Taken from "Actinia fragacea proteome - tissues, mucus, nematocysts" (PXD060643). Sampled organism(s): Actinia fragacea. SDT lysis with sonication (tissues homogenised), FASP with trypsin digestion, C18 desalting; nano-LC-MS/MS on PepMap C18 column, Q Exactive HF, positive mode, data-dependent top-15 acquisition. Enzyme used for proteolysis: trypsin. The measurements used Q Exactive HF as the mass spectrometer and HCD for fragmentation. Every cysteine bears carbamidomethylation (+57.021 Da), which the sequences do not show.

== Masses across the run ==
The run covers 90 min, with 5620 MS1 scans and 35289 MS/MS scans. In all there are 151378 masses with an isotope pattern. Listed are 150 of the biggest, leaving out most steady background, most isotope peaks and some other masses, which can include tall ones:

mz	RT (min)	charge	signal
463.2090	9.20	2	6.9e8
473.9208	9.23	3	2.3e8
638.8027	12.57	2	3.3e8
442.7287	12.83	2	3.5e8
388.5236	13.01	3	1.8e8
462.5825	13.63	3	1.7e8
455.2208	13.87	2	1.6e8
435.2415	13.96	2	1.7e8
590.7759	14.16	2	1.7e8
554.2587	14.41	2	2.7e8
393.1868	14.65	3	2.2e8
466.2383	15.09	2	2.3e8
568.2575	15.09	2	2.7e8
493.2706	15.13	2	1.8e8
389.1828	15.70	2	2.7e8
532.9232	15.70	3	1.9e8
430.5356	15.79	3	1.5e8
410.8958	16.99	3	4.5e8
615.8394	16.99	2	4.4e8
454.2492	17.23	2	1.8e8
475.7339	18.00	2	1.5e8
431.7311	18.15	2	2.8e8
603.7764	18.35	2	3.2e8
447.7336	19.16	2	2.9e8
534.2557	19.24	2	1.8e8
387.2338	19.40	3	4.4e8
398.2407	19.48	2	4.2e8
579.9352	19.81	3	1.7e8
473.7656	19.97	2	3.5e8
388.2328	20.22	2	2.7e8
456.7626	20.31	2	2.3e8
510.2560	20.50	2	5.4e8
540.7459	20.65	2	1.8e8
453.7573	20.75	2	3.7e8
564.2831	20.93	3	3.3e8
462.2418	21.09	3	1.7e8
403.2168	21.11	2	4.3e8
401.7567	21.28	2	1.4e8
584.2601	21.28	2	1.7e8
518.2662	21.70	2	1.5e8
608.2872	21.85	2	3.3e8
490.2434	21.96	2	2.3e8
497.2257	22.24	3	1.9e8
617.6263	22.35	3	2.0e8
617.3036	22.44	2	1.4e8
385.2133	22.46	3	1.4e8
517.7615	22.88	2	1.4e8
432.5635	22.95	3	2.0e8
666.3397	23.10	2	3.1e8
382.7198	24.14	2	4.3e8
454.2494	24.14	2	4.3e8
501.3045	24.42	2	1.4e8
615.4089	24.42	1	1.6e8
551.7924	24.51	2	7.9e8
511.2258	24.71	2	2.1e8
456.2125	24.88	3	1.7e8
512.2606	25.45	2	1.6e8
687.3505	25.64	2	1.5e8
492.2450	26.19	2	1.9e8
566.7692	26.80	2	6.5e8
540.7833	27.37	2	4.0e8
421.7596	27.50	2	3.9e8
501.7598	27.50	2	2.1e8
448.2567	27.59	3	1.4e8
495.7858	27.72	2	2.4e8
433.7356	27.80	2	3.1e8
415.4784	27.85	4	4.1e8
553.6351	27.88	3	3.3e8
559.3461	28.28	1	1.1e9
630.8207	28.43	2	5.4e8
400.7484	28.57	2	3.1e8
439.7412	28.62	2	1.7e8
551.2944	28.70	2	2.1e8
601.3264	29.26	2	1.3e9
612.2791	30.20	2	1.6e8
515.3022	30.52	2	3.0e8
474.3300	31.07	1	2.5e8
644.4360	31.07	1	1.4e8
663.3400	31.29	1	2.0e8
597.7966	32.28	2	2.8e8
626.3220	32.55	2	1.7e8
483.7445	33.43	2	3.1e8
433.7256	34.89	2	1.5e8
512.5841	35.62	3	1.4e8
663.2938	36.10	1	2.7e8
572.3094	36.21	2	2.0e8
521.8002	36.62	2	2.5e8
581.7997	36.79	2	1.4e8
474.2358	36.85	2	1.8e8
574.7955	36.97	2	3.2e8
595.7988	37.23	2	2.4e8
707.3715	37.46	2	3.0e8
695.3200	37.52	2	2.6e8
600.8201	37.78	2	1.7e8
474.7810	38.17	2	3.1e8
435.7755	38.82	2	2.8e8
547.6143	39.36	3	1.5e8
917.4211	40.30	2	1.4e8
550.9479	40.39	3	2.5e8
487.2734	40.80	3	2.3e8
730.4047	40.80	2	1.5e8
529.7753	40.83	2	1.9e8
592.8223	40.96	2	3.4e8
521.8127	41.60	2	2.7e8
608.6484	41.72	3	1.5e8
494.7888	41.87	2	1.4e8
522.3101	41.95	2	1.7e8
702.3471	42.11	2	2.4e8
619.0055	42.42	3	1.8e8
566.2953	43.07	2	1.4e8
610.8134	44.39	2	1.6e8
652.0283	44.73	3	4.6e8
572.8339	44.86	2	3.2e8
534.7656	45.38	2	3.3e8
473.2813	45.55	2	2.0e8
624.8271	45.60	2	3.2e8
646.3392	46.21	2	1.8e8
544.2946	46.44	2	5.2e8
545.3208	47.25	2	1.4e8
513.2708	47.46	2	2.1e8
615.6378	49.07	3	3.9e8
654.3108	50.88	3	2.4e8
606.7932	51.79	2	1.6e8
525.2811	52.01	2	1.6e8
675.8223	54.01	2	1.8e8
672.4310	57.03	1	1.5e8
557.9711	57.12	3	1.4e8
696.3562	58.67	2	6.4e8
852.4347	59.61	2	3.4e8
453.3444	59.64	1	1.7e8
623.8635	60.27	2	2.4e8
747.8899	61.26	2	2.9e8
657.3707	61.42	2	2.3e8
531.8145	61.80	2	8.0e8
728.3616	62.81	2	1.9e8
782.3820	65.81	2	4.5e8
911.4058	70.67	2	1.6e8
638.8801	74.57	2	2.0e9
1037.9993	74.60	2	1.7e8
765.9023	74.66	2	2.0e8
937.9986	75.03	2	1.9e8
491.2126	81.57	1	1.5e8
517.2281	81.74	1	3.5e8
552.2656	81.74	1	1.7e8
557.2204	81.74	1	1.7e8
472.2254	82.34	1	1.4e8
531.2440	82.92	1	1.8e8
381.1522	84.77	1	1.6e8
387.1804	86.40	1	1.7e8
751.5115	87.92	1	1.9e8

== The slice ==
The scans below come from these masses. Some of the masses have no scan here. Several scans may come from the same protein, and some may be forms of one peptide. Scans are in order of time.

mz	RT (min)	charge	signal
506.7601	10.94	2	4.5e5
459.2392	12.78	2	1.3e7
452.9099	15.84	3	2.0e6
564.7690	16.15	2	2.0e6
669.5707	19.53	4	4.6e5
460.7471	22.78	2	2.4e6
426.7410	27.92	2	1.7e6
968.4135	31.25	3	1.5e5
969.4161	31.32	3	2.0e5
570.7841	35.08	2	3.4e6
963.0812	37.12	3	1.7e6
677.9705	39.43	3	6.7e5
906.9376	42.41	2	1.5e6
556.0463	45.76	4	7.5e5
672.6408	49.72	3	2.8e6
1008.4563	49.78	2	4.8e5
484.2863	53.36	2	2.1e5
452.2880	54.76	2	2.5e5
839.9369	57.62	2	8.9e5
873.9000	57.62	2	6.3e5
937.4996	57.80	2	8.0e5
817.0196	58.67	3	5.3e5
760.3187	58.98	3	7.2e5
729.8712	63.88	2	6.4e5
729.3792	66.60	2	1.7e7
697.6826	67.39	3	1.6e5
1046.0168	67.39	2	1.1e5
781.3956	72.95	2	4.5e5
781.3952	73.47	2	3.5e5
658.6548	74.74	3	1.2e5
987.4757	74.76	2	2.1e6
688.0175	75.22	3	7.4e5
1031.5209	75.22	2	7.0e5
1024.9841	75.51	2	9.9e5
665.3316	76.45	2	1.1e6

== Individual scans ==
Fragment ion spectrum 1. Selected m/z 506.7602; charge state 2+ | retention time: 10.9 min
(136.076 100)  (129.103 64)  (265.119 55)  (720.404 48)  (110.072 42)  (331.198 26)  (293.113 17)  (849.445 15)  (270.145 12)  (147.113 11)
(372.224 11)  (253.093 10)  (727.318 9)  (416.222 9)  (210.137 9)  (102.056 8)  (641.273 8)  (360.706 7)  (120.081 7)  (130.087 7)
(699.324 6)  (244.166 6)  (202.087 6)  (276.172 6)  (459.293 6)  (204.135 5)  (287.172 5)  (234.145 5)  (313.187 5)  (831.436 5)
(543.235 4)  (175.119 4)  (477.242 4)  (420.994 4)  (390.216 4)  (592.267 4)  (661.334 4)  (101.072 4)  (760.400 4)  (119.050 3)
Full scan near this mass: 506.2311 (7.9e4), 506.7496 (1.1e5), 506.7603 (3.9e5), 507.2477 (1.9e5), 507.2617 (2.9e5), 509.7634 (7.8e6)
Matched peaks:
y_1	147.113
y_2	234.145
y_3	331.198
y_4	459.293
y_7	720.404
y_7^2+	360.706
y_8	849.445
b_2	293.113
y_1-H2O	129.103
y_1-NH3	130.087
y_3-H2O	313.187
y_8-H2O	831.436
y_8-H2O^2+	416.222
a_2	265.119
internal-FK	276.172
internal-GGFK	390.216
immonium E	102.056
immonium F	120.081
immonium Y	136.076
What it could be:
#1 YEGGFKPSK | firm, 99%
Source protein: Protein FAM151A-like (LOC116290934, A0A6P8HDZ8, Actinia tenebrosa)

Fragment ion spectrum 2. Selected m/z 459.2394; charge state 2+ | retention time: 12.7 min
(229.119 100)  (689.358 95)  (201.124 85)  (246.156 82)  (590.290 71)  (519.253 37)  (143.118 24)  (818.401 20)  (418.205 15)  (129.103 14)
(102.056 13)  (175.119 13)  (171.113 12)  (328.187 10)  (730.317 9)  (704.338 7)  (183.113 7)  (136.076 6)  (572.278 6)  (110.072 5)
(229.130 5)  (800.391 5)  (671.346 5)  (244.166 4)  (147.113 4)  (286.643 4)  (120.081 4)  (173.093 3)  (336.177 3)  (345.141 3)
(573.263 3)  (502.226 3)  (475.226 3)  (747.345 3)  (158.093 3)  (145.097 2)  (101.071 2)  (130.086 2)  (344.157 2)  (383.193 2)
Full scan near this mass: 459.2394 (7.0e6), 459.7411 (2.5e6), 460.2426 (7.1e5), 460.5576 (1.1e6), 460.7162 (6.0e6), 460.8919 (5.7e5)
Matched peaks:
y_1	175.119
y_4	519.253
y_5	590.290
y_6	689.358
y_7	818.401
b_2	229.119
b_3	328.187
y_1-NH3	158.093
y_4-NH3	502.226
y_5-H2O	572.278
y_5-NH3	573.263
y_5-H2O^2+	286.643
y_6-H2O	671.346
y_6-H2O^2+	336.177
y_7-H2O	800.391
a_2	201.124
internal-VA-CO	143.118
internal-VA	171.113
internal-DQT	345.141
immonium Q	101.071
immonium E	102.056
What it could be:
#1 VEVADQTR | tentative, 45%
#2 EVVADQTR | speculative, 30%
#3 something else | speculative, 25%

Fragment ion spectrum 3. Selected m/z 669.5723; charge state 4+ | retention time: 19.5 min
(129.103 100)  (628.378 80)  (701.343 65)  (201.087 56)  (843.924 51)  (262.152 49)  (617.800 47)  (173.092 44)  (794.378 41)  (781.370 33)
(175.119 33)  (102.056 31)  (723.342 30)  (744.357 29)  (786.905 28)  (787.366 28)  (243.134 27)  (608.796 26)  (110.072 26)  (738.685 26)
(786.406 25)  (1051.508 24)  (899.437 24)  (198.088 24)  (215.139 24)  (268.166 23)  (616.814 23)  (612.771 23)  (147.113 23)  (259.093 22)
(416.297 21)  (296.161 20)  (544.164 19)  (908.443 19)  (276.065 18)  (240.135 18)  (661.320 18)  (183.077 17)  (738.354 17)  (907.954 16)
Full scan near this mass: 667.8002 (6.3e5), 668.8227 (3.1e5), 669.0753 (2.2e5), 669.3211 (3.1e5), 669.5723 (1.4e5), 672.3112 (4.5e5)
Matched peaks:
y_1	175.119
y_3	416.297
y_5	628.378
y_13^2+	786.406
y_14^2+	843.924
y_15^2+	907.954
y_18^2+	1051.508
y_18^3+	701.343
y_19^3+	744.357
y_20^3+	787.366
b_2	201.087
y_15-NH3^2+	899.437
b_2-H2O	183.077
b_3-H2O	296.161
a_1	102.056
a_2	173.092
internal-IE-CO	215.139
internal-IE	243.134
internal-EE	259.093
y_13^2+ 13C	786.905
What it could be:
#1 EAIEESAEQN[Deamidated]GQKEDEEKPDLKR via the M+2 peak | good, 90%
Source protein: HIV Tat-specific factor 1-like (LOC116301984, A0A6P8IJX9, Actinia tenebrosa)

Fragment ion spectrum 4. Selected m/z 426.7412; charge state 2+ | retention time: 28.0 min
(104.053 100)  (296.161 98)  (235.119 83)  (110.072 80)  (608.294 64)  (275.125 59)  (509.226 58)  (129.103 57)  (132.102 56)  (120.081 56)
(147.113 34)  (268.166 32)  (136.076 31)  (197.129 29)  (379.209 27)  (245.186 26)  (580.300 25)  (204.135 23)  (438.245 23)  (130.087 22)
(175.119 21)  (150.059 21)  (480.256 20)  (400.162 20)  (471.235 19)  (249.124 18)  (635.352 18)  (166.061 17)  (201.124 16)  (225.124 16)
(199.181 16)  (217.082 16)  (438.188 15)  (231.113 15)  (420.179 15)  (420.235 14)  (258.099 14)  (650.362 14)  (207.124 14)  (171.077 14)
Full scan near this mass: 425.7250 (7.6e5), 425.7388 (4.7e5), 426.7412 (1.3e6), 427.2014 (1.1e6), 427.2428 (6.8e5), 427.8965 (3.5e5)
Matched peaks:
y_1	132.102
y_2	245.186
b_2	275.125
b_3	438.188
b_4	509.226
b_5	608.294
b_3-H2O	420.179
a_5	580.300
internal-HYAV	471.235
immonium H	110.072
immonium Y	136.076
What it could be:
#1 HHYAVLI | firm, 98%
Source protein: CSC1-like protein ERD4 (LOC116293718, A0A6P8HWT3, Actinia tenebrosa)

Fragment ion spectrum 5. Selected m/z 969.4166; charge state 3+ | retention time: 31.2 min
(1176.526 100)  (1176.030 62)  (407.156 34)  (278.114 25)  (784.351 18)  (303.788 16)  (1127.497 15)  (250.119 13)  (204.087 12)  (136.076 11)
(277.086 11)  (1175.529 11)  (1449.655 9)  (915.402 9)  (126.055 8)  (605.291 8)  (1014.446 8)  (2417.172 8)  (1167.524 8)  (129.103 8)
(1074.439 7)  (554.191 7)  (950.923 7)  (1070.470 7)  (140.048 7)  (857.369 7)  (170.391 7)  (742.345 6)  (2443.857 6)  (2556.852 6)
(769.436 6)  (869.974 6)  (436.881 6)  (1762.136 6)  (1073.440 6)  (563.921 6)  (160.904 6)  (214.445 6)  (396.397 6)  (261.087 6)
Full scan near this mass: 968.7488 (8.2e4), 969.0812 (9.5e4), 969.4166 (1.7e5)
Matched peaks:
y_6	605.291
y_7	742.345
y_8	857.369
y_10	1073.440
y_19^2+	1014.446
y_21^2+	1127.497
y_22^2+	1176.030
b_2	278.114
b_3	407.156
b_4	554.191
y_1-H2O	129.103
y_20-NH3^2+	1070.470
y_22-NH3^2+	1167.524
b_2-NH3	261.087
a_2	250.119
internal-EM[Oxidation]	277.086
immonium Y	136.076
y_10 13C	1074.439
y_22^2+ 13C	1176.526
What it could be:
#1 NYEM[Oxidation]PPEQAPTN[Deamidated]EALESEDHGNEGTK via the M+2 peak | fair, 70%
#2 NYEM[Oxidation]PPEQ[Deamidated]APTNEALESEDHGNEGTK via the M+2 peak | speculative, 20%
Source protein: CSC1-like protein ERD4 (LOC116293718, A0A6P8HWT3, Actinia tenebrosa)

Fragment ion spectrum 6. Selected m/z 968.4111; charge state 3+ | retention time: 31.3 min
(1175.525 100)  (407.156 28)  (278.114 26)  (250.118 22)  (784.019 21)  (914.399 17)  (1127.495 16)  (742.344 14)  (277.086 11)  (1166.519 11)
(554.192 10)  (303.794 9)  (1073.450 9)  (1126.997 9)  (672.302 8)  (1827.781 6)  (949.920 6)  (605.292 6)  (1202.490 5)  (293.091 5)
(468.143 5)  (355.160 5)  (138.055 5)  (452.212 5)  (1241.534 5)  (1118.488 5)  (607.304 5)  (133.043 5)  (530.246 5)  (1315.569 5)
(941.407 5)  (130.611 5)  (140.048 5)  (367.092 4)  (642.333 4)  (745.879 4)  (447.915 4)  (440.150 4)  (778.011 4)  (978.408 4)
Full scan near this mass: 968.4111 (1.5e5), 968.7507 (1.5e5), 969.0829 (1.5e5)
Matched peaks:
y_6	605.292
y_7	742.344
y_10	1073.450
y_11	1202.490
y_12	1315.569
y_17	1827.781
y_17^2+	914.399
y_18^2+	949.920
y_21^2+	1126.997
y_22^2+	1175.525
b_2	278.114
b_3	407.156
b_4	554.192
y_18-NH3^2+	941.407
y_21-NH3^2+	1118.488
y_22-H2O^2+	1166.519
a_2	250.118
internal-EM[Oxidation]	277.086
internal-PEQ	355.160
internal-YEM[Oxidation]	440.150
internal-PPEQ	452.212
y_21^2+ 13C	1127.495
What it could be:
#1 NYEM[Oxidation]PPEQAPTNEALESEDHGNEGTK | good, 90%
Source protein: CSC1-like protein ERD4 (LOC116293718, A0A6P8HWT3, Actinia tenebrosa)

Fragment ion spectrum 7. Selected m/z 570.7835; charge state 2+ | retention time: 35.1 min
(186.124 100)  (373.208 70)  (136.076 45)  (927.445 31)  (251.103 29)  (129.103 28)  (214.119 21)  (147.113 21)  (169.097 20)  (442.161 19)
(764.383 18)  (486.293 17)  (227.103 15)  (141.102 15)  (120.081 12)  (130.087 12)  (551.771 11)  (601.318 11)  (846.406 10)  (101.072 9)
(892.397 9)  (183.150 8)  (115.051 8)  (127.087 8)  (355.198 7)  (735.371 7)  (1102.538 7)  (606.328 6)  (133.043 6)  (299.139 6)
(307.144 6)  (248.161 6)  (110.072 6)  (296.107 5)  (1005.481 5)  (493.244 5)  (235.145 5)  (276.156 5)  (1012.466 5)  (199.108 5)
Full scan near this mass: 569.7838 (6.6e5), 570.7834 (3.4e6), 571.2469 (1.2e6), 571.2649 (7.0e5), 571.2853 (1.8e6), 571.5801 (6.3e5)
Matched peaks:
y_1	147.113
y_2	276.156
y_3	373.208
y_4	486.293
y_5	601.318
y_6	764.383
y_7	927.445
b_2	214.119
y_1-H2O	129.103
y_1-NH3	130.087
y_3-H2O	355.198
a_2	186.124
internal-PE-CO	199.108
internal-PE	227.103
internal-YYD	442.161
immonium Y	136.076
What it could be:
#1 NVYYDLPEK | firm, 99%
Source protein: Protein FAM151A-like (LOC116290934, A0A6P8HDZ8, Actinia tenebrosa)

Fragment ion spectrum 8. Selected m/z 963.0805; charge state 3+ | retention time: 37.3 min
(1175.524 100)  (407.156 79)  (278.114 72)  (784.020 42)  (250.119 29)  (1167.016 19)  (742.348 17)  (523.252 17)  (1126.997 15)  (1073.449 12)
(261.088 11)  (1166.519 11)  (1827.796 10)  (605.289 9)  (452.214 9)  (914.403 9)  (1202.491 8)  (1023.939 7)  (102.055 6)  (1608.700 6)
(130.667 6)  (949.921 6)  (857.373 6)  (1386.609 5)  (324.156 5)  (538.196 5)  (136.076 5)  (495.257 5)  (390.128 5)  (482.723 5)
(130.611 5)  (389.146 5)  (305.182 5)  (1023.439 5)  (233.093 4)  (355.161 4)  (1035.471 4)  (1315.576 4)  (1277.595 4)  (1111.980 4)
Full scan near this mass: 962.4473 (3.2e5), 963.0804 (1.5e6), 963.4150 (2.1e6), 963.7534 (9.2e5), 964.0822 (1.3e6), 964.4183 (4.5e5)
Against scan 6, this peptide measures about 15.99 Da lighter. Recurring here: that scan's y_10, y_11, y_12, y_17, y_17^2+, y_18^2+, y_21^2+ and y_22^2+. Shifted by that mass: scan 6's b_4 to 538.196.
Matched peaks:
y_3	305.182
y_6	605.289
y_7	742.348
y_8	857.373
y_10	1073.449
y_11	1202.491
y_12	1315.576
y_13	1386.609
y_17	1827.796
y_17^2+	914.403
y_18^2+	949.921
y_21^2+	1126.997
y_22^2+	1175.524
b_2	278.114
b_3	407.156
b_4	538.196
y_22-H2O^2+	1166.519
y_22-NH3^2+	1167.016
b_2-NH3	261.088
b_3-H2O	389.146
b_3-NH3	390.128
a_2	250.119
internal-PPE	324.156
internal-PEQ	355.161
internal-PPEQ	452.214
internal-PPEQA	523.252
immonium E	102.055
immonium Y	136.076
What it could be:
#1 NYEMPPEQAPTNEALESEDHGNEGTK | firm, 99%
Source protein: CSC1-like protein ERD4 (LOC116293718, A0A6P8HWT3, Actinia tenebrosa)

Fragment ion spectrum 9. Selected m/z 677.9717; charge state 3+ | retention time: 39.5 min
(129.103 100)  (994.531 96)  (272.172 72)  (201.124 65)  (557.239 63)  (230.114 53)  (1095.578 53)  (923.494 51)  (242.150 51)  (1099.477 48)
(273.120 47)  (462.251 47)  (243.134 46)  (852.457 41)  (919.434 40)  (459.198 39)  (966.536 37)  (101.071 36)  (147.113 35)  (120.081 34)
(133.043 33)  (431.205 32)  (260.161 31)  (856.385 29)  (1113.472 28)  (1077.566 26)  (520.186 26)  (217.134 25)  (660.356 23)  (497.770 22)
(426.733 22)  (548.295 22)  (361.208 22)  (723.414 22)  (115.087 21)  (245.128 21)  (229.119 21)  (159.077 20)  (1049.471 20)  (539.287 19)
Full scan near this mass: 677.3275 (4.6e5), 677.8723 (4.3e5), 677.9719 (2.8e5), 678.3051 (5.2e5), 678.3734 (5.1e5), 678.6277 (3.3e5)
Matched peaks:
y_1	147.113
y_7	856.385
y_9	1113.472
y_9^2+	557.239
b_8	919.434
y_1-H2O	129.103
y_9-CH4SO	1049.471
immonium Q	101.071
immonium F	120.081
immonium C(cam)	133.043
What it could be:
#1 KLPFCDASPCSM[Oxidation]AQFEK | tentative, 60%
#2 something else | tentative, 40%
Source protein: Counting factor 60-like (LOC116299823, A0A6P8I8L1, Actinia tenebrosa), if the peptide is right

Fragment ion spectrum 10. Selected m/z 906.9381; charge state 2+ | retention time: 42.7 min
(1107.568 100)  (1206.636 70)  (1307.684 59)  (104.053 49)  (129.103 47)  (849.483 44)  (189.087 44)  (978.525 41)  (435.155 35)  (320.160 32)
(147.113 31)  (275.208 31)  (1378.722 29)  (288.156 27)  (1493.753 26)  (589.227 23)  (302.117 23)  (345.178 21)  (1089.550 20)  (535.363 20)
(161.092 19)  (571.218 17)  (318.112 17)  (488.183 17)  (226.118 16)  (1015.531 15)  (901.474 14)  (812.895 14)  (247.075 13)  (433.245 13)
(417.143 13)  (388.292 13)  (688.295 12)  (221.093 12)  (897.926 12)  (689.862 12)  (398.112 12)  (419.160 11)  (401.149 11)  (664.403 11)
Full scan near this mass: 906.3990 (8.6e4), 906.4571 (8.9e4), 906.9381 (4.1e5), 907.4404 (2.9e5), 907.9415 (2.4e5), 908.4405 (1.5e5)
Matched peaks: no ion series assigned
What it could be: unassigned

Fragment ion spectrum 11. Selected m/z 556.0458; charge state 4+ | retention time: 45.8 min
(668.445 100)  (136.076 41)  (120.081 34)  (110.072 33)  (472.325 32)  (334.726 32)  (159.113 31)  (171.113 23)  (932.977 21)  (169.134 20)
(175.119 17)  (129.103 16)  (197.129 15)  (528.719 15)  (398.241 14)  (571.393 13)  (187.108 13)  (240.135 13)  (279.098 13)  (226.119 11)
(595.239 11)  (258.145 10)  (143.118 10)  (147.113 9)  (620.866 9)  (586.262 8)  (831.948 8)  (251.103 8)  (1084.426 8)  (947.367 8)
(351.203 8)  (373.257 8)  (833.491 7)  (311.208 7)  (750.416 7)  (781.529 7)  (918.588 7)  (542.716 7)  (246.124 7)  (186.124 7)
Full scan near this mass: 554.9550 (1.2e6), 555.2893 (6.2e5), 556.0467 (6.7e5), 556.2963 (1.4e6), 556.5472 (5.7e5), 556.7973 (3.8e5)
Matched peaks:
y_1	175.119
y_3	373.257
y_4	472.325
y_5	571.393
y_6	668.445
y_6^2+	334.726
y_7	781.529
y_8	918.588
y_11^2+	620.866
y_13^2+	750.416
y_14^2+	831.948
y_16^2+	932.977
b_2	171.113
b_3	258.145
b_3-H2O	240.135
a_2	143.118
internal-SV-CO	159.113
internal-PV-CO	169.134
internal-SV	187.108
internal-PV	197.129
internal-DY-CO	251.103
internal-DY	279.098
immonium H	110.072
immonium Y	136.076
What it could be:
#1 LGSVSDYCVHNAHIPVVVVR | firm, 99%
Source protein: Uncharacterized protein LOC116304096 (LOC116304096, A0A6P8IR66, Actinia tenebrosa)

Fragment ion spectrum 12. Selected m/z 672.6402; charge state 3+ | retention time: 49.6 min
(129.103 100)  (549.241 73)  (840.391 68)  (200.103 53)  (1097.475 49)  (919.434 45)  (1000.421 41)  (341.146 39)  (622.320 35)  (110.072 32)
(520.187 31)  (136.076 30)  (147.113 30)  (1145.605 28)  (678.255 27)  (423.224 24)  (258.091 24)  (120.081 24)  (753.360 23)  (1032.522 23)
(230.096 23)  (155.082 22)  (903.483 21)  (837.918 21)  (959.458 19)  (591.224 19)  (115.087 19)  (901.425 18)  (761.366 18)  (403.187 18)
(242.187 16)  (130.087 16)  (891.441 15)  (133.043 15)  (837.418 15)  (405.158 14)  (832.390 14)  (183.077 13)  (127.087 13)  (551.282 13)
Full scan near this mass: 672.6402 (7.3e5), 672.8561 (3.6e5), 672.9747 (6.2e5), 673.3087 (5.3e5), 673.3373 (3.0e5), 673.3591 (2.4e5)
Matched peaks:
y_1	147.113
y_3	423.224
y_4	551.282
y_5	622.320
y_6	753.360
y_7	840.391
y_8	1000.421
y_9	1097.475
y_9^2+	549.241
b_2	242.187
b_6	761.366
b_8	919.434
y_1-H2O	129.103
y_1-NH3	130.087
b_8-H2O	901.425
a_8	891.441
internal-AQ	200.103
internal-PC-CO	230.096
internal-PC	258.091
internal-PFC	405.158
internal-PFCD	520.187
internal-PFCDA	591.224
internal-PFCDAS	678.255
immonium F	120.081
immonium C(cam)	133.043
What it could be:
#1 KLPFCDASPCSMAQFEK | firm, 99%
Source protein: Counting factor 60-like (LOC116299823, A0A6P8I8L1, Actinia tenebrosa)

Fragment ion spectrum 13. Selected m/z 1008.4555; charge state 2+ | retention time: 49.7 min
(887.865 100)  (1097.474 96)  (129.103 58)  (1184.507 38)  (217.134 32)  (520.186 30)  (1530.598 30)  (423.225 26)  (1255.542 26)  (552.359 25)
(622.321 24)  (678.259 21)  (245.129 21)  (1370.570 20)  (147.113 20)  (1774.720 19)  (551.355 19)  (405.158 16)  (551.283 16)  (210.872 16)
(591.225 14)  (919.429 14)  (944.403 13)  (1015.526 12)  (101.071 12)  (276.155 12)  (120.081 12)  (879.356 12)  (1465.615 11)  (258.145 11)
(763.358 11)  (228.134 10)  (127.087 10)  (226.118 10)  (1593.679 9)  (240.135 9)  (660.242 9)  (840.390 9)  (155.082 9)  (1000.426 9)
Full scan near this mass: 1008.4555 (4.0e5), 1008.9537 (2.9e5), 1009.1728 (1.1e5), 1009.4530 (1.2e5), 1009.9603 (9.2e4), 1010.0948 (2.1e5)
Same neutral mass as scan 12, at another charge and at about the same time. The peaks in common include that scan's b_8, y_1, y_3, y_4, y_5, y_7, y_8 and y_9.
Matched peaks:
y_1	147.113
y_2	276.155
y_3	423.225
y_4	551.283
y_5	622.321
y_7	840.390
y_8	1000.426
y_9	1097.474
y_10	1184.507
y_11	1255.542
y_12	1370.570
y_13	1530.598
y_15	1774.720
y_15^2+	887.865
y_16^2+	944.403
b_8	919.429
b_13	1465.615
b_14	1593.679
y_1-H2O	129.103
y_2-H2O	258.145
y_15-NH3^2+	879.356
internal-PF-CO	217.134
internal-PF	245.129
internal-PFC	405.158
internal-PFCD	520.186
internal-PFCDA	591.225
internal-PFCDAS	678.259
immonium Q	101.071
immonium F	120.081
What it could be:
#1 KLPFCDASPCSMAQFEK | firm, 99%
Source protein: Counting factor 60-like (LOC116299823, A0A6P8I8L1, Actinia tenebrosa)

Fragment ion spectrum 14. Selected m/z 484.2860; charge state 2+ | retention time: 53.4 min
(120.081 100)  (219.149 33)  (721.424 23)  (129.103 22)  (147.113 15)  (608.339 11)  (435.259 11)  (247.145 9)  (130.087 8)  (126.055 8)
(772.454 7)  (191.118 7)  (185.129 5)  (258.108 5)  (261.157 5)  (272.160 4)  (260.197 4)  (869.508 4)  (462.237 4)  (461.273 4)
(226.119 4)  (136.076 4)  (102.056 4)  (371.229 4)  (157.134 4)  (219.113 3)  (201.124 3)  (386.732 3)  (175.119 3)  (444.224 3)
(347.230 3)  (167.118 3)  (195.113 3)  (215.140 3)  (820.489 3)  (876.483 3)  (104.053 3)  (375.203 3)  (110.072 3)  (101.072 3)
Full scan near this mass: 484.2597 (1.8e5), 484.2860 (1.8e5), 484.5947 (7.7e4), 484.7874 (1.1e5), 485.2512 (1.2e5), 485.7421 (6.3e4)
Matched peaks:
y_1	147.113
y_2	260.197
y_3	347.230
y_4	461.273
y_5	608.339
y_6	721.424
y_7	820.489
b_2	247.145
y_1-H2O	129.103
y_1-NH3	130.087
a_2	219.149
internal-SL	201.124
internal-IFN	375.203
internal-IFNS	462.237
immonium F	120.081
What it could be:
#1 FVIFNSLK | firm, 99%
Source protein: CSC1-like protein ERD4 (LOC116293718, A0A6P8HWT3, Actinia tenebrosa)

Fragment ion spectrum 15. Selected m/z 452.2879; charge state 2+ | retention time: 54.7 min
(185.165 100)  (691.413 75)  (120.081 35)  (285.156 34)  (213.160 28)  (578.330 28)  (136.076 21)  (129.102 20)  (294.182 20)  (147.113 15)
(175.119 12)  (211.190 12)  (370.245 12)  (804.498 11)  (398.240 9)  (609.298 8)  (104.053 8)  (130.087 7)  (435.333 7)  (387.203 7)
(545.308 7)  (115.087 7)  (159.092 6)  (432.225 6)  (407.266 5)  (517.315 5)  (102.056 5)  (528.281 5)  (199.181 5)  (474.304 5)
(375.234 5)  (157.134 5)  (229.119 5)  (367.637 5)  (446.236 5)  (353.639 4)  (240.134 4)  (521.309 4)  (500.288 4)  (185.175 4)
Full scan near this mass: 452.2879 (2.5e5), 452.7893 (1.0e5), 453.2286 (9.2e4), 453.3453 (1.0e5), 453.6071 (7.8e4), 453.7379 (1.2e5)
Matched peaks:
y_1	147.113
y_2	294.182
y_3	407.266
y_4	521.309
y_5	578.330
y_6	691.413
y_7	804.498
b_2	213.160
y_1-H2O	129.102
y_1-NH3	130.087
a_2	185.165
internal-LGN	285.156
internal-ILGN	398.240
internal-GNLF	432.225
immonium F	120.081
What it could be:
#1 VILGNLFK | firm, 99%
Source protein: Alpha-mannosidase (LOC116299384, A0A6P8I7D4, Actinia tenebrosa)

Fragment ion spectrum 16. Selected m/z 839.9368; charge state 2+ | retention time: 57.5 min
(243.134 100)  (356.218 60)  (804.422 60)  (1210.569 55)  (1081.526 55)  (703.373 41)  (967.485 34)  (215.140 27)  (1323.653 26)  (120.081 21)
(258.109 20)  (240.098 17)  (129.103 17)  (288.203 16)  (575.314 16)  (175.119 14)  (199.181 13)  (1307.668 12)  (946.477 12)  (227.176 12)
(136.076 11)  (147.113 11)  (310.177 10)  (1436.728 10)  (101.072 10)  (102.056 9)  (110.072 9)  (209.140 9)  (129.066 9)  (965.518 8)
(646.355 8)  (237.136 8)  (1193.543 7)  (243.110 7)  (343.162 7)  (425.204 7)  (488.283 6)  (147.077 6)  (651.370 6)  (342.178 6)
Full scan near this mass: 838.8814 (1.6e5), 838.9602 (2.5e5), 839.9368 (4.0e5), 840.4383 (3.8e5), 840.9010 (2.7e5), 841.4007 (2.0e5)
Matched peaks:
y_1	175.119
y_2	288.203
y_4	488.283
y_5	575.314
y_6	646.355
y_7	703.373
y_8	804.422
y_9	967.485
y_10	1081.526
y_11	1210.569
y_12	1323.653
y_13	1436.728
b_2	243.134
b_3	356.218
y_11-NH3	1193.543
a_2	215.140
internal-GA-CO	101.072
internal-GA	129.066
internal-LL-CO	199.181
internal-LL	227.176
immonium E	102.056
immonium Y	136.076
What it could be:
#1 LELLENYTGASAEIR | firm, 99%
Source protein: Protein FAM49B-like (LOC116296881, A0A6P8I001, Actinia tenebrosa)

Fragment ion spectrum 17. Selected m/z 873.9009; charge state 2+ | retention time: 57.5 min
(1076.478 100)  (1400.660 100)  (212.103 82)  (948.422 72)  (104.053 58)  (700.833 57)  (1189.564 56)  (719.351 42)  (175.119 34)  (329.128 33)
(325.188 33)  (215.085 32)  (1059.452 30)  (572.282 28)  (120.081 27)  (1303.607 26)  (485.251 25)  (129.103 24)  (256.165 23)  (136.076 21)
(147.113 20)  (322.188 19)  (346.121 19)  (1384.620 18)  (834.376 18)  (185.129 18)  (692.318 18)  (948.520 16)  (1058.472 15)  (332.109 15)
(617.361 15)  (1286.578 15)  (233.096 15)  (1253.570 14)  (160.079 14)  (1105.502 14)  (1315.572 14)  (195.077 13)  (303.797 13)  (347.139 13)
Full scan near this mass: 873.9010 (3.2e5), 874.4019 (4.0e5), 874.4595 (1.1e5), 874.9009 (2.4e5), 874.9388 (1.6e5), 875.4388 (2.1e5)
Matched peaks:
y_1	175.119
y_2	322.188
y_3	485.251
y_4	572.282
y_5	719.351
y_6	834.376
y_7	948.422
y_8	1076.478
y_9	1189.564
y_10	1303.607
y_11	1400.660
y_11^2+	700.833
b_2	233.096
b_3	347.139
y_8-H2O	1058.472
y_8-NH3	1059.452
y_10-NH3	1286.578
y_11-NH3^2+	692.318
b_2-H2O	215.085
b_3-H2O	329.128
internal-NP	212.103
internal-PNI	325.188
immonium M	104.053
immonium F	120.081
immonium Y	136.076
What it could be:
#1 MTNPNIQNDFSYFR | firm, 99%
Source protein: Protein FAM49B-like (LOC116296881, A0A6P8I001, Actinia tenebrosa)

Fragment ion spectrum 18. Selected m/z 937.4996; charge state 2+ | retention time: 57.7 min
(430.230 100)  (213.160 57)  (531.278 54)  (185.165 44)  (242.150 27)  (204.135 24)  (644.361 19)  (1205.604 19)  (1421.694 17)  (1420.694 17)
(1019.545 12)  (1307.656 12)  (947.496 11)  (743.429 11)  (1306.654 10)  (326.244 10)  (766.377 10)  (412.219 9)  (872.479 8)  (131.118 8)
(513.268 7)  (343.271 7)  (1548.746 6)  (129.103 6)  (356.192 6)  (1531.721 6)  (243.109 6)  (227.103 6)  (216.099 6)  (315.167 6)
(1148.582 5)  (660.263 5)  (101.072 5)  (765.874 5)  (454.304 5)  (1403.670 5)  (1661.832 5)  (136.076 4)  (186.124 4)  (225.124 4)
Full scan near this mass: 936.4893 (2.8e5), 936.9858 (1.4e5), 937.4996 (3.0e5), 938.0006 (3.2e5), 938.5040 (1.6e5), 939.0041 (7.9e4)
Matched peaks:
y_2	204.135
y_4	430.230
y_5	531.278
y_6	644.361
y_7	743.429
y_8	872.479
y_9	1019.545
y_10	1148.582
y_11	1205.604
y_12	1306.654
y_13	1420.694
y_14	1548.746
y_15	1661.832
b_2	213.160
b_3	326.244
b_4	454.304
y_1-H2O	129.103
y_2-H2O	186.124
y_3-H2O	315.167
y_4-H2O	412.219
y_5-H2O	513.268
y_13-NH3	1403.670
y_14-NH3	1531.721
y_14-H2O^2+	765.874
a_2	185.165
internal-NT	216.099
internal-PE	227.103
internal-LQ	242.150
internal-QN	243.109
internal-LQN	356.192
immonium Q	101.072
y_12 13C	1307.656
y_13 13C	1421.694
What it could be:
#1 VILQNTGEFQ[Deamidated]VITPEGK | firm, 99%
Source protein: Protein FAM151A-like (LOC116290934, A0A6P8HDZ8, Actinia tenebrosa)

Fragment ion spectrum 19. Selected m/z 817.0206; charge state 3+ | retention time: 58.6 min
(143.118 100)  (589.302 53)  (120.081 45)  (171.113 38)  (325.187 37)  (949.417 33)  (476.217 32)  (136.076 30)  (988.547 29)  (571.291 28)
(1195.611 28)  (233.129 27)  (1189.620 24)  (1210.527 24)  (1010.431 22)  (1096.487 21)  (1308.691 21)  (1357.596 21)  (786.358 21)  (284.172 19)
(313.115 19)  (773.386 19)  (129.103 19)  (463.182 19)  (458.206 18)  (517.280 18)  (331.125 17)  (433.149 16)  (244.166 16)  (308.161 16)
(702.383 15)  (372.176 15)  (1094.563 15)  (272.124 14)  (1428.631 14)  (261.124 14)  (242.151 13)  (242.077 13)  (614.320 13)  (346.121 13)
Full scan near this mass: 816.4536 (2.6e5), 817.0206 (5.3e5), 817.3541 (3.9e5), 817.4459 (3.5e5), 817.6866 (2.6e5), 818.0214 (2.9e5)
Matched peaks:
y_2	284.172
y_6	786.358
y_7	949.417
y_8	1096.487
y_9	1210.527
y_10	1357.596
y_11	1428.631
y_16^2+	1010.431
b_2	171.113
y_1-H2O	129.103
a_2	143.118
internal-VDG	272.124
internal-PYSD	463.182
immonium F	120.081
immonium Y	136.076
What it could be:
#1 AVDGSPYSDEAFNFYCDNLHK | good, 90%
Source protein: Uncharacterized protein LOC116304096 (LOC116304096, A0A6P8IR66, Actinia tenebrosa)

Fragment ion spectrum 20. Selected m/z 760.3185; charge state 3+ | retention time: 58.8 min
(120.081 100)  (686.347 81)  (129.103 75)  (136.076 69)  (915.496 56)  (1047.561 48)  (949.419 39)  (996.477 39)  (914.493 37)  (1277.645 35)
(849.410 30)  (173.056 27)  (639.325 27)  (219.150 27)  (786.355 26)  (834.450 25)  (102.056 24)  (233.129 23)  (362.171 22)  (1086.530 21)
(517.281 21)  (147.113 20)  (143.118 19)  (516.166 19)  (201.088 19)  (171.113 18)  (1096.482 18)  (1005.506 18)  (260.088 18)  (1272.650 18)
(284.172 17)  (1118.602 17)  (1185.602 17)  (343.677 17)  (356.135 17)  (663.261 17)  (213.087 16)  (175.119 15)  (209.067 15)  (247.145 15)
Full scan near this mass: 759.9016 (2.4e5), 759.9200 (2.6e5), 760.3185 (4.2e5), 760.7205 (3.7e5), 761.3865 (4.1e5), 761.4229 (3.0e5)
Relative to scan 19, the neutral mass is about 170.11 Da lighter. Recurring here: that scan's y_2, y_6, y_7 and y_8.
Matched peaks:
y_1	147.113
y_2	284.172
y_6	786.355
y_7	949.419
y_8	1096.482
b_2	173.056
b_3	260.088
y_1-H2O	129.103
internal-PYSDEA	663.261
immonium E	102.056
immonium F	120.081
immonium Y	136.076
What it could be:
#1 DGSPYSDEAFNFYCDNLHK | good, 90%
Source protein: Uncharacterized protein LOC116304096 (LOC116304096, A0A6P8IR66, Actinia tenebrosa)

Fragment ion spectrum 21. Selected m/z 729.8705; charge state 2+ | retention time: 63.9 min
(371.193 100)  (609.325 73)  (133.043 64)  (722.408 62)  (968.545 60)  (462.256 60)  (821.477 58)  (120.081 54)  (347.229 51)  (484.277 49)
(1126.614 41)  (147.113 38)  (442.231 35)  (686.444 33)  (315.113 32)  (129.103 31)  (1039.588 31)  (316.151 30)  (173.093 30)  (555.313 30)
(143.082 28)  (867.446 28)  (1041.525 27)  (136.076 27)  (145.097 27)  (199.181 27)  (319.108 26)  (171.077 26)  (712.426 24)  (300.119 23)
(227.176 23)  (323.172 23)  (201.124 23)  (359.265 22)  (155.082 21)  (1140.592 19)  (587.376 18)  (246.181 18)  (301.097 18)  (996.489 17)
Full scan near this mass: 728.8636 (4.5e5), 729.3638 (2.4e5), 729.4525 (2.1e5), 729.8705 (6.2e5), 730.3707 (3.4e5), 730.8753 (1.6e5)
Matched peaks:
y_1	147.113
y_3	347.229
y_4	462.256
y_5	609.325
y_6	722.408
y_7	821.477
y_8	968.545
y_9	1039.588
y_10	1126.614
b_2	173.093
y_1-H2O	129.103
b_2-H2O	155.082
b_3-H2O	315.113
a_2	145.097
internal-SL	201.124
internal-CSA-H2O	301.097
internal-N[Deamidated]SL	316.151
internal-CSA	319.108
immonium F	120.081
immonium C(cam)	133.043
What it could be:
#1 ATCSAFVIFN[Deamidated]SLK | firm, 99%
Source protein: CSC1-like protein ERD4 (LOC116293718, A0A6P8HWT3, Actinia tenebrosa)

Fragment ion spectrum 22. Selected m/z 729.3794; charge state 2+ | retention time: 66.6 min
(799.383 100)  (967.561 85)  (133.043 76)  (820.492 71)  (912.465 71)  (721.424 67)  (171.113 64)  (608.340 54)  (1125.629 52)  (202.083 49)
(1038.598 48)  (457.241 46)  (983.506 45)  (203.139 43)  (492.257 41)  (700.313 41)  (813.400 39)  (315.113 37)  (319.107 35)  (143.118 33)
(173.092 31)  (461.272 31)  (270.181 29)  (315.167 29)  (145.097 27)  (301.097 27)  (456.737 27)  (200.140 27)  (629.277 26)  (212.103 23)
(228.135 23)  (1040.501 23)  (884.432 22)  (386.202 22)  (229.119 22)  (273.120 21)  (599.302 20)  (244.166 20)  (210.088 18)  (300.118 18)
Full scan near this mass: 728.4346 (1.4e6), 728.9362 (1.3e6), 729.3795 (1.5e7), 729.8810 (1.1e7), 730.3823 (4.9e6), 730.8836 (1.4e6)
Against scan 21, the neutral mass is about 0.98 Da lighter. Shared peaks include scan 21's b_2. Shifted by that mass: scan 21's y_4 to 461.272, y_5 to 608.340, y_6 to 721.424, y_7 to 820.492, y_8 to 967.561.
Matched peaks:
y_4	461.272
y_5	608.340
y_6	721.424
y_7	820.492
y_8	967.561
y_9	1038.598
y_10	1125.629
b_2	173.092
b_3-H2O	315.113
a_2	145.097
internal-CSA-H2O	301.097
internal-NSL	315.167
internal-CSA	319.107
immonium C(cam)	133.043
What it could be:
#1 ATCSAFVIFNSLK | firm, 99%
Source protein: CSC1-like protein ERD4 (LOC116293718, A0A6P8HWT3, Actinia tenebrosa)

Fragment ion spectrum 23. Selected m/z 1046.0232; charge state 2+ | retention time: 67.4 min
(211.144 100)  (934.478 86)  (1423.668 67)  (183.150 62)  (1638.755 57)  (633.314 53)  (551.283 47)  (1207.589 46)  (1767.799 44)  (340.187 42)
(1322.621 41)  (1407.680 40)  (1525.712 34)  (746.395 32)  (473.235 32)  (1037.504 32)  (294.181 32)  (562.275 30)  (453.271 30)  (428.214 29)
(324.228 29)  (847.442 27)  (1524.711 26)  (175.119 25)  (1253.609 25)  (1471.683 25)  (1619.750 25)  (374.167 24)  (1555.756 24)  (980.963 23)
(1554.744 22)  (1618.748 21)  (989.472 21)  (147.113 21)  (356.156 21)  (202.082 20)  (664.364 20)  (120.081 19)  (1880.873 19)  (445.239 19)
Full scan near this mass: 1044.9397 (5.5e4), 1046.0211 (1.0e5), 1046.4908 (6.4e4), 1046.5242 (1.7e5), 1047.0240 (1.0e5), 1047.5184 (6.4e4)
Matched peaks:
y_1	175.119
y_4	562.275
y_5	633.314
y_6	746.395
y_7	847.442
y_8	934.478
y_10	1207.589
y_11	1322.621
y_12	1423.668
y_13	1524.711
y_14	1638.755
y_15	1767.799
y_16	1880.873
y_17^2+	989.472
b_2	211.144
b_3	324.228
b_4	453.271
y_17-NH3^2+	980.963
a_2	183.150
parent-NH3^2+	1037.504
internal-PIE	340.187
y_13 13C	1525.712
What it could be:
#1 LPIENTTDCLSTLANLCR | good, 90%
Source protein: Protein FAM49B-like (LOC116296881, A0A6P8I001, Actinia tenebrosa)

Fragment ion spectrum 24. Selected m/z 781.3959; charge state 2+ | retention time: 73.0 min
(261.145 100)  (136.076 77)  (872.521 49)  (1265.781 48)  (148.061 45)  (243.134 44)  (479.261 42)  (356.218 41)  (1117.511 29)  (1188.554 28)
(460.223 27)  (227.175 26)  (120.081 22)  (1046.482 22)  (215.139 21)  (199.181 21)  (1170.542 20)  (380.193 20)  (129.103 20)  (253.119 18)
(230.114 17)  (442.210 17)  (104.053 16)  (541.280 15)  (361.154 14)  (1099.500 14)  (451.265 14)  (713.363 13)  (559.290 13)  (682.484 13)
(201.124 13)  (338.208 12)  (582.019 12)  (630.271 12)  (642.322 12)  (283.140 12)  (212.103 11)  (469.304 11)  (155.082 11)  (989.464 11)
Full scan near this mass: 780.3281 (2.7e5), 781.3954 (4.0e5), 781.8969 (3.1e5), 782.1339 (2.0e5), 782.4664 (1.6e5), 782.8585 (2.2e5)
Matched peaks:
y_1	148.061
y_2	261.145
b_3	230.114
b_4	361.154
b_5	460.223
b_6	559.290
b_10	989.464
b_11	1046.482
b_12	1117.511
b_13	1188.554
y_2-H2O	243.134
y_3-H2O	356.218
b_3-H2O	212.103
b_5-H2O	442.210
b_6-H2O	541.280
b_7-H2O	642.322
b_8-H2O	713.363
b_12-H2O	1099.500
b_13-H2O	1170.542
internal-LL-CO	199.181
internal-VT	201.124
internal-LL	227.175
immonium M	104.053
What it could be:
#1 AGTMVVTAEEGAALLE | firm, 99%
Source protein: HIV Tat-specific factor 1-like (LOC116301984, A0A6P8IJX9, Actinia tenebrosa)

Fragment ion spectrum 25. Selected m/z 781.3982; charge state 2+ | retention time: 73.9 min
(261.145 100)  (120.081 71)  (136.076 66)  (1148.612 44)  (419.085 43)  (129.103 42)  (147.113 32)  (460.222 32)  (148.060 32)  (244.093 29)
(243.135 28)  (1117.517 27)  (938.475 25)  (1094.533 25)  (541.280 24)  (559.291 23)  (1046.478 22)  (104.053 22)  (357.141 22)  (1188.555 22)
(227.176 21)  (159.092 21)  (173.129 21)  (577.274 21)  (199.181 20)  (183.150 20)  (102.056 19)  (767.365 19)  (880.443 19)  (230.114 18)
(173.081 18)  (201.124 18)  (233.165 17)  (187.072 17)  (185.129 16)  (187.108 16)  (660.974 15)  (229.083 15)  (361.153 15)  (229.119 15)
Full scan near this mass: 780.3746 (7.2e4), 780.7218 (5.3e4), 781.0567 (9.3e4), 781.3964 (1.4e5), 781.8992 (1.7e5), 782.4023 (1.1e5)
Same precursor as scan 24. The peaks in common include that scan's b_4, b_5, b_6, b_11, b_12, b_13, y_1 and y_2.
Matched peaks:
y_1	148.060
y_2	261.145
b_3	230.114
b_4	361.153
b_5	460.222
b_6	559.291
b_11	1046.478
b_12	1117.517
b_13	1188.555
y_2-H2O	243.135
b_6-H2O	541.280
immonium E	102.056
immonium M	104.053
What it could be:
#1 AGTMVVTAEEGAALLE | firm, 99%
Source protein: HIV Tat-specific factor 1-like (LOC116301984, A0A6P8IJX9, Actinia tenebrosa)

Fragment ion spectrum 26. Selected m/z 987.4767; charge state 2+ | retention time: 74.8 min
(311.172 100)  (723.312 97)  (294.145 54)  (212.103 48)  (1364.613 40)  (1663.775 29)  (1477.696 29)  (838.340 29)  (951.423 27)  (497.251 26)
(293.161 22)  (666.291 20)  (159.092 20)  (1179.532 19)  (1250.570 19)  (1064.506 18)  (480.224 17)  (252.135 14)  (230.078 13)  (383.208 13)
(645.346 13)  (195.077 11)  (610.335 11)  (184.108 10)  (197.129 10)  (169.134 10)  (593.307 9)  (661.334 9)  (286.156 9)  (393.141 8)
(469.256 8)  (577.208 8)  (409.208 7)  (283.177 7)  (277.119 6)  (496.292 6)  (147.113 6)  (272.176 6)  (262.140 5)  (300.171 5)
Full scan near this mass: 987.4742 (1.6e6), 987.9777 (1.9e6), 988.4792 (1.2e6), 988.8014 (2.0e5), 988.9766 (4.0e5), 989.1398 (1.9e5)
Matched peaks:
y_1	147.113
y_2	262.140
y_3	409.208
y_5	666.291
y_6	723.312
y_7	838.340
y_8	951.423
y_9	1064.506
y_10	1179.532
y_11	1250.570
y_12	1364.613
y_13	1477.696
y_14	1663.775
b_2	212.103
b_3	311.172
b_4	497.251
b_5	610.335
b_2-NH3	195.077
b_3-H2O	293.161
b_3-NH3	294.145
b_4-NH3	480.224
b_5-NH3	593.307
a_2	184.108
a_3	283.177
a_4	469.256
internal-PV-CO	169.134
internal-PV	197.129
internal-WL-CO	272.176
internal-VW	286.156
internal-WL	300.171
internal-PVW	383.208
internal-PVWL	496.292
immonium W	159.092
What it could be:
#1 NPVWLNADILDGPCFDK | firm, 99%
Source protein: Protein FAM151A-like (LOC116290934, A0A6P8HDZ8, Actinia tenebrosa)

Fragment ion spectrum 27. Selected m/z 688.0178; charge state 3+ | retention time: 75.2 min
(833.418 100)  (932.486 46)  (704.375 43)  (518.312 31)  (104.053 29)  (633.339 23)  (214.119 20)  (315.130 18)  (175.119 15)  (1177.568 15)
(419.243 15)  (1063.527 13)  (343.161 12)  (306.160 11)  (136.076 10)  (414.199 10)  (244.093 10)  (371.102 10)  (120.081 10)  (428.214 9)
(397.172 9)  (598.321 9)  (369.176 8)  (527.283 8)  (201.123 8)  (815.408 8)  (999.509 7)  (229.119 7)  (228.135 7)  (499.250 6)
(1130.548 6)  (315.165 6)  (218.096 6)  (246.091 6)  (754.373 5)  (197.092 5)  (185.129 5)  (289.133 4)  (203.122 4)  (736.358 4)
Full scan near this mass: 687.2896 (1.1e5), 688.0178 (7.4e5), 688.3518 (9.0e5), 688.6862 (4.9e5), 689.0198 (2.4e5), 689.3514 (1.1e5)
Matched peaks:
y_1	175.119
y_2	306.160
y_3	419.243
y_4	518.312
y_5	633.339
y_6	704.375
y_7	833.418
y_8	932.486
y_9	1063.527
y_10	1177.568
b_2	214.119
b_3	343.161
b_4	414.199
b_5	527.283
b_6	598.321
b_10	999.509
b_11	1130.548
y_2-NH3	289.133
y_7-H2O	815.408
b_2-NH3	197.092
b_4-NH3	397.172
b_8-H2O	754.373
a_3	315.165
internal-AL	185.129
internal-SL	201.123
internal-NM-CO	218.096
internal-LN	228.135
internal-VE	229.119
internal-NE	244.093
internal-NM	246.091
internal-NEA	315.130
internal-NEAL	428.214
immonium M	104.053
What it could be:
#1 VNEALASSLNMVEADVLMR | firm, 99%
Source protein: Protein FAM151A-like (LOC116290934, A0A6P8HDZ8, Actinia tenebrosa)

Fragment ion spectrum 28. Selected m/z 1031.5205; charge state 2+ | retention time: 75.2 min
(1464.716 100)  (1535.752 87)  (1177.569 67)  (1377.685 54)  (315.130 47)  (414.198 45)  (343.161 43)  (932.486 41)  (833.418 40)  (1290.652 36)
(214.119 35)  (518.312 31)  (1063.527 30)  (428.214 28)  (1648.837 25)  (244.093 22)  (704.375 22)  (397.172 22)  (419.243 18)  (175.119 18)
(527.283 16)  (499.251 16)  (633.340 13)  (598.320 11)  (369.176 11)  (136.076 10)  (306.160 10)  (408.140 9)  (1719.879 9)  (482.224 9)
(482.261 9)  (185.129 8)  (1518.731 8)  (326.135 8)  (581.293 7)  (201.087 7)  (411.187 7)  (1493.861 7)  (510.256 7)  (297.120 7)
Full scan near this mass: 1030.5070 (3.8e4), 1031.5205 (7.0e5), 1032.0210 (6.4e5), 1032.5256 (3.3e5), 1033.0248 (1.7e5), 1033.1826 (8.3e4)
Same neutral mass as scan 27, in a different charge state and at about the same time. Recurring here: scan 27's y_3, y_4, y_5, y_6, y_7, y_8, y_9 and y_10.
Matched peaks:
y_1	175.119
y_2	306.160
y_3	419.243
y_4	518.312
y_5	633.340
y_6	704.375
y_7	833.418
y_8	932.486
y_9	1063.527
y_10	1177.569
y_11	1290.652
y_12	1377.685
y_13	1464.716
y_14	1535.752
y_15	1648.837
y_16	1719.879
b_2	214.119
b_3	343.161
b_4	414.198
b_5	527.283
b_6	598.320
y_14-NH3	1518.731
b_3-NH3	326.135
b_4-NH3	397.172
b_5-NH3	510.256
b_6-NH3	581.293
internal-AL	185.129
internal-EA	201.087
internal-NE	244.093
internal-NEA-H2O	297.120
internal-NEA	315.130
internal-NEAL	428.214
What it could be:
#1 VNEALASSLNMVEADVLMR | firm, 98%
Source protein: Protein FAM151A-like (LOC116290934, A0A6P8HDZ8, Actinia tenebrosa)

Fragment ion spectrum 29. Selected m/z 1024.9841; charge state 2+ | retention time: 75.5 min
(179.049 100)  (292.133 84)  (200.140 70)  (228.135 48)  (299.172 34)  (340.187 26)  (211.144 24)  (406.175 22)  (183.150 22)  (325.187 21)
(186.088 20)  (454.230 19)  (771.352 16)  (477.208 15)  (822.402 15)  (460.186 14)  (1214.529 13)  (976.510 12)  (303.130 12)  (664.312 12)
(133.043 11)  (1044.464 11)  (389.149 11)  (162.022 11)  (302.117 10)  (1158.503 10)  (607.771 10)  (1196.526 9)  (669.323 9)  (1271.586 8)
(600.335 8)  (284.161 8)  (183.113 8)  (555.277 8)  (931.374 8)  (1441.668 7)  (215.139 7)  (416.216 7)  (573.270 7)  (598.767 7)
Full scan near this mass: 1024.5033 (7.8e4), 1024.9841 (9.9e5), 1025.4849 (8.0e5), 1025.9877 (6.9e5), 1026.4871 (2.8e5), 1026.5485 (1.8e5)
Matched peaks:
y_1	179.049
y_2	292.133
y_3	406.175
y_4	477.208
b_2	228.135
b_3	325.187
b_10	1158.503
b_11	1271.586
y_3-NH3	389.149
y_4-NH3	460.186
y_5-NH3	573.270
b_13-H2O	1441.668
a_2	200.140
internal-LP-CO	183.150
internal-AN	186.088
internal-LP	211.144
internal-TL	215.139
internal-LAN	299.172
internal-PIE	340.187
internal-PIEN	454.230
internal-PIENT	555.277
immonium C(cam)	133.043
What it could be:
#1 NLPIENTTDCLSTLANLC | good, 90%
Source protein: Protein FAM49B-like (LOC116296881, A0A6P8I001, Actinia tenebrosa)

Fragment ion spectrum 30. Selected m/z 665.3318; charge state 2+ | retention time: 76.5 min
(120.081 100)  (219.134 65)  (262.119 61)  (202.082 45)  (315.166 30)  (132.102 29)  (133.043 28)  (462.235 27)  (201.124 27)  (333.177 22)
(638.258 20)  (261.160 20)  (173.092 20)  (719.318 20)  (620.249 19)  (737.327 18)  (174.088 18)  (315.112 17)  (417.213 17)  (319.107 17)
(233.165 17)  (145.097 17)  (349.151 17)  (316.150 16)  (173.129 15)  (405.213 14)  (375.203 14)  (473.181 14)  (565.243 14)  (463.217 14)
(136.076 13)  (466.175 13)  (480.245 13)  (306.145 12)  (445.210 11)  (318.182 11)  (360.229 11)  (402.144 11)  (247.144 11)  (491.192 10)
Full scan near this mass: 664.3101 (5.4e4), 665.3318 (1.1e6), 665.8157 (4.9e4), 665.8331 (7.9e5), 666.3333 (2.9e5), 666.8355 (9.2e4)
Against scan 22, this peptide measures about 128.10 Da lighter. The peaks in common include that scan's b_2. Shifted by that mass: that scan's y_4 to 333.177 (y_3 here), y_5 to 480.245 (y_4 here).
Matched peaks:
y_1	132.102
y_2	219.134
y_3	333.177
y_4	480.245
b_2	173.092
b_5	491.192
b_6	638.258
b_7	737.327
y_2-H2O	201.124
y_3-H2O	315.166
y_3-NH3	316.150
y_4-H2O	462.235
y_4-NH3	463.217
b_3-H2O	315.112
b_4-H2O	402.144
b_5-H2O	473.181
b_6-H2O	620.249
b_7-H2O	719.318
a_2	145.097
internal-NS-CO	174.088
internal-NS	202.082
internal-IF-CO	233.165
internal-FV	247.144
internal-IF	261.160
internal-FN	262.119
internal-SAF	306.145
internal-AFV	318.182
internal-CSA	319.107
internal-FNS	349.151
internal-FVI	360.229
internal-IFN	375.203
internal-SAFV	405.213
internal-CSAF	466.175
immonium F	120.081
immonium C(cam)	133.043
What it could be:
#1 ATCSAFVIFNSL | firm, 99%
Source protein: CSC1-like protein ERD4 (LOC116293718, A0A6P8HWT3, Actinia tenebrosa)

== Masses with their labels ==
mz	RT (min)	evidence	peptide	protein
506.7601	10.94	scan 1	YEGGFKPSK	Protein FAM151A-like (A0A6P8HDZ8)
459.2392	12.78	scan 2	VEVADQTR (only a guess)	-
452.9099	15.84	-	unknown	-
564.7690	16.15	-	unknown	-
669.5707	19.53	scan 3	EAIEESAEQN[Deamidated]GQKEDEEKPDLKR via the M+2 peak	HIV Tat-specific factor 1-like (A0A6P8IJX9)
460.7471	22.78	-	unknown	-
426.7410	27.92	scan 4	HHYAVLI	CSC1-like protein ERD4 (A0A6P8HWT3)
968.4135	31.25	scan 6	NYEM[Oxidation]PPEQAPTNEALESEDHGNEGTK	CSC1-like protein ERD4 (A0A6P8HWT3)
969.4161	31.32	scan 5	NYEM[Oxidation]PPEQAPTN[Deamidated]EALESEDHGNEGTK via the M+2 peak (uncertain)	CSC1-like protein ERD4 (A0A6P8HWT3)
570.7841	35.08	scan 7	NVYYDLPEK	Protein FAM151A-like (A0A6P8HDZ8)
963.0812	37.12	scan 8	NYEMPPEQAPTNEALESEDHGNEGTK	CSC1-like protein ERD4 (A0A6P8HWT3)
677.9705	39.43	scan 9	KLPFCDASPCSM[Oxidation]AQFEK (uncertain)	Counting factor 60-like (A0A6P8I8L1), if the peptide is right
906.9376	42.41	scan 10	unknown	-
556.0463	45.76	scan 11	LGSVSDYCVHNAHIPVVVVR	Uncharacterized protein LOC116304096 (A0A6P8IR66)
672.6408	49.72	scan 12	KLPFCDASPCSMAQFEK	Counting factor 60-like (A0A6P8I8L1)
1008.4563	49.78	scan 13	KLPFCDASPCSMAQFEK	Counting factor 60-like (A0A6P8I8L1)
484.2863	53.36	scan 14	FVIFNSLK	CSC1-like protein ERD4 (A0A6P8HWT3)
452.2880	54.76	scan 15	VILGNLFK	Alpha-mannosidase (A0A6P8I7D4)
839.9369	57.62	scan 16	LELLENYTGASAEIR	Protein FAM49B-like (A0A6P8I001)
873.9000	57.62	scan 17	MTNPNIQNDFSYFR	Protein FAM49B-like (A0A6P8I001)
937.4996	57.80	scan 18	VILQNTGEFQ[Deamidated]VITPEGK	Protein FAM151A-like (A0A6P8HDZ8)
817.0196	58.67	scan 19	AVDGSPYSDEAFNFYCDNLHK	Uncharacterized protein LOC116304096 (A0A6P8IR66)
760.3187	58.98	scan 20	DGSPYSDEAFNFYCDNLHK	Uncharacterized protein LOC116304096 (A0A6P8IR66)
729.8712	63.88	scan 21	ATCSAFVIFN[Deamidated]SLK	CSC1-like protein ERD4 (A0A6P8HWT3)
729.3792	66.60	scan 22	ATCSAFVIFNSLK	CSC1-like protein ERD4 (A0A6P8HWT3)
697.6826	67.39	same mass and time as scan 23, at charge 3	LPIENTTDCLSTLANLCR	Protein FAM49B-like (A0A6P8I001)
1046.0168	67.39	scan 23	LPIENTTDCLSTLANLCR	Protein FAM49B-like (A0A6P8I001)
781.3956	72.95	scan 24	AGTMVVTAEEGAALLE	HIV Tat-specific factor 1-like (A0A6P8IJX9)
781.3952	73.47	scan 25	AGTMVVTAEEGAALLE	HIV Tat-specific factor 1-like (A0A6P8IJX9)
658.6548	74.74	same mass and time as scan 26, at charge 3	NPVWLNADILDGPCFDK	Protein FAM151A-like (A0A6P8HDZ8)
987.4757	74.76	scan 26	NPVWLNADILDGPCFDK	Protein FAM151A-like (A0A6P8HDZ8)
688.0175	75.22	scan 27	VNEALASSLNMVEADVLMR	Protein FAM151A-like (A0A6P8HDZ8)
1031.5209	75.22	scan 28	VNEALASSLNMVEADVLMR	Protein FAM151A-like (A0A6P8HDZ8)
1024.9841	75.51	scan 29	NLPIENTTDCLSTLANLC	Protein FAM49B-like (A0A6P8I001)
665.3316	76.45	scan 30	ATCSAFVIFNSL	CSC1-like protein ERD4 (A0A6P8HWT3)

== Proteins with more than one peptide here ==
- Scans 1, 7, 18, 26, 27 and 28: 5 peptides of Protein FAM151A-like (LOC116290934, A0A6P8HDZ8, Actinia tenebrosa). These scans cover residues 57-75, 139-155, 269-277, 389-405 and 451-459 of its 512 residues.
- Scans 3, 24 and 25: 2 peptides of HIV Tat-specific factor 1-like (LOC116301984, A0A6P8IJX9, Actinia tenebrosa). These scans cover residues 120-135 and 152-174 of its 202 residues.
- Scans 4, 5, 6, 8, 14, 21, 22 and 30: 5 peptides of CSC1-like protein ERD4 (LOC116293718, A0A6P8HWT3, Actinia tenebrosa). These scans cover residues 188-194, 298-310 and 686-711 of its 729 residues.
- Scans 11, 19 and 20: 3 peptides of Uncharacterized protein LOC116304096 (LOC116304096, A0A6P8IR66, Actinia tenebrosa). These scans cover residues 9-29 and 134-153 of its 168 residues.
- Scans 16, 17, 23 and 29: 4 peptides of Protein FAM49B-like (LOC116296881, A0A6P8I001, Actinia tenebrosa). These scans cover residues 51-65, 148-161 and 214-232 of its 324 residues.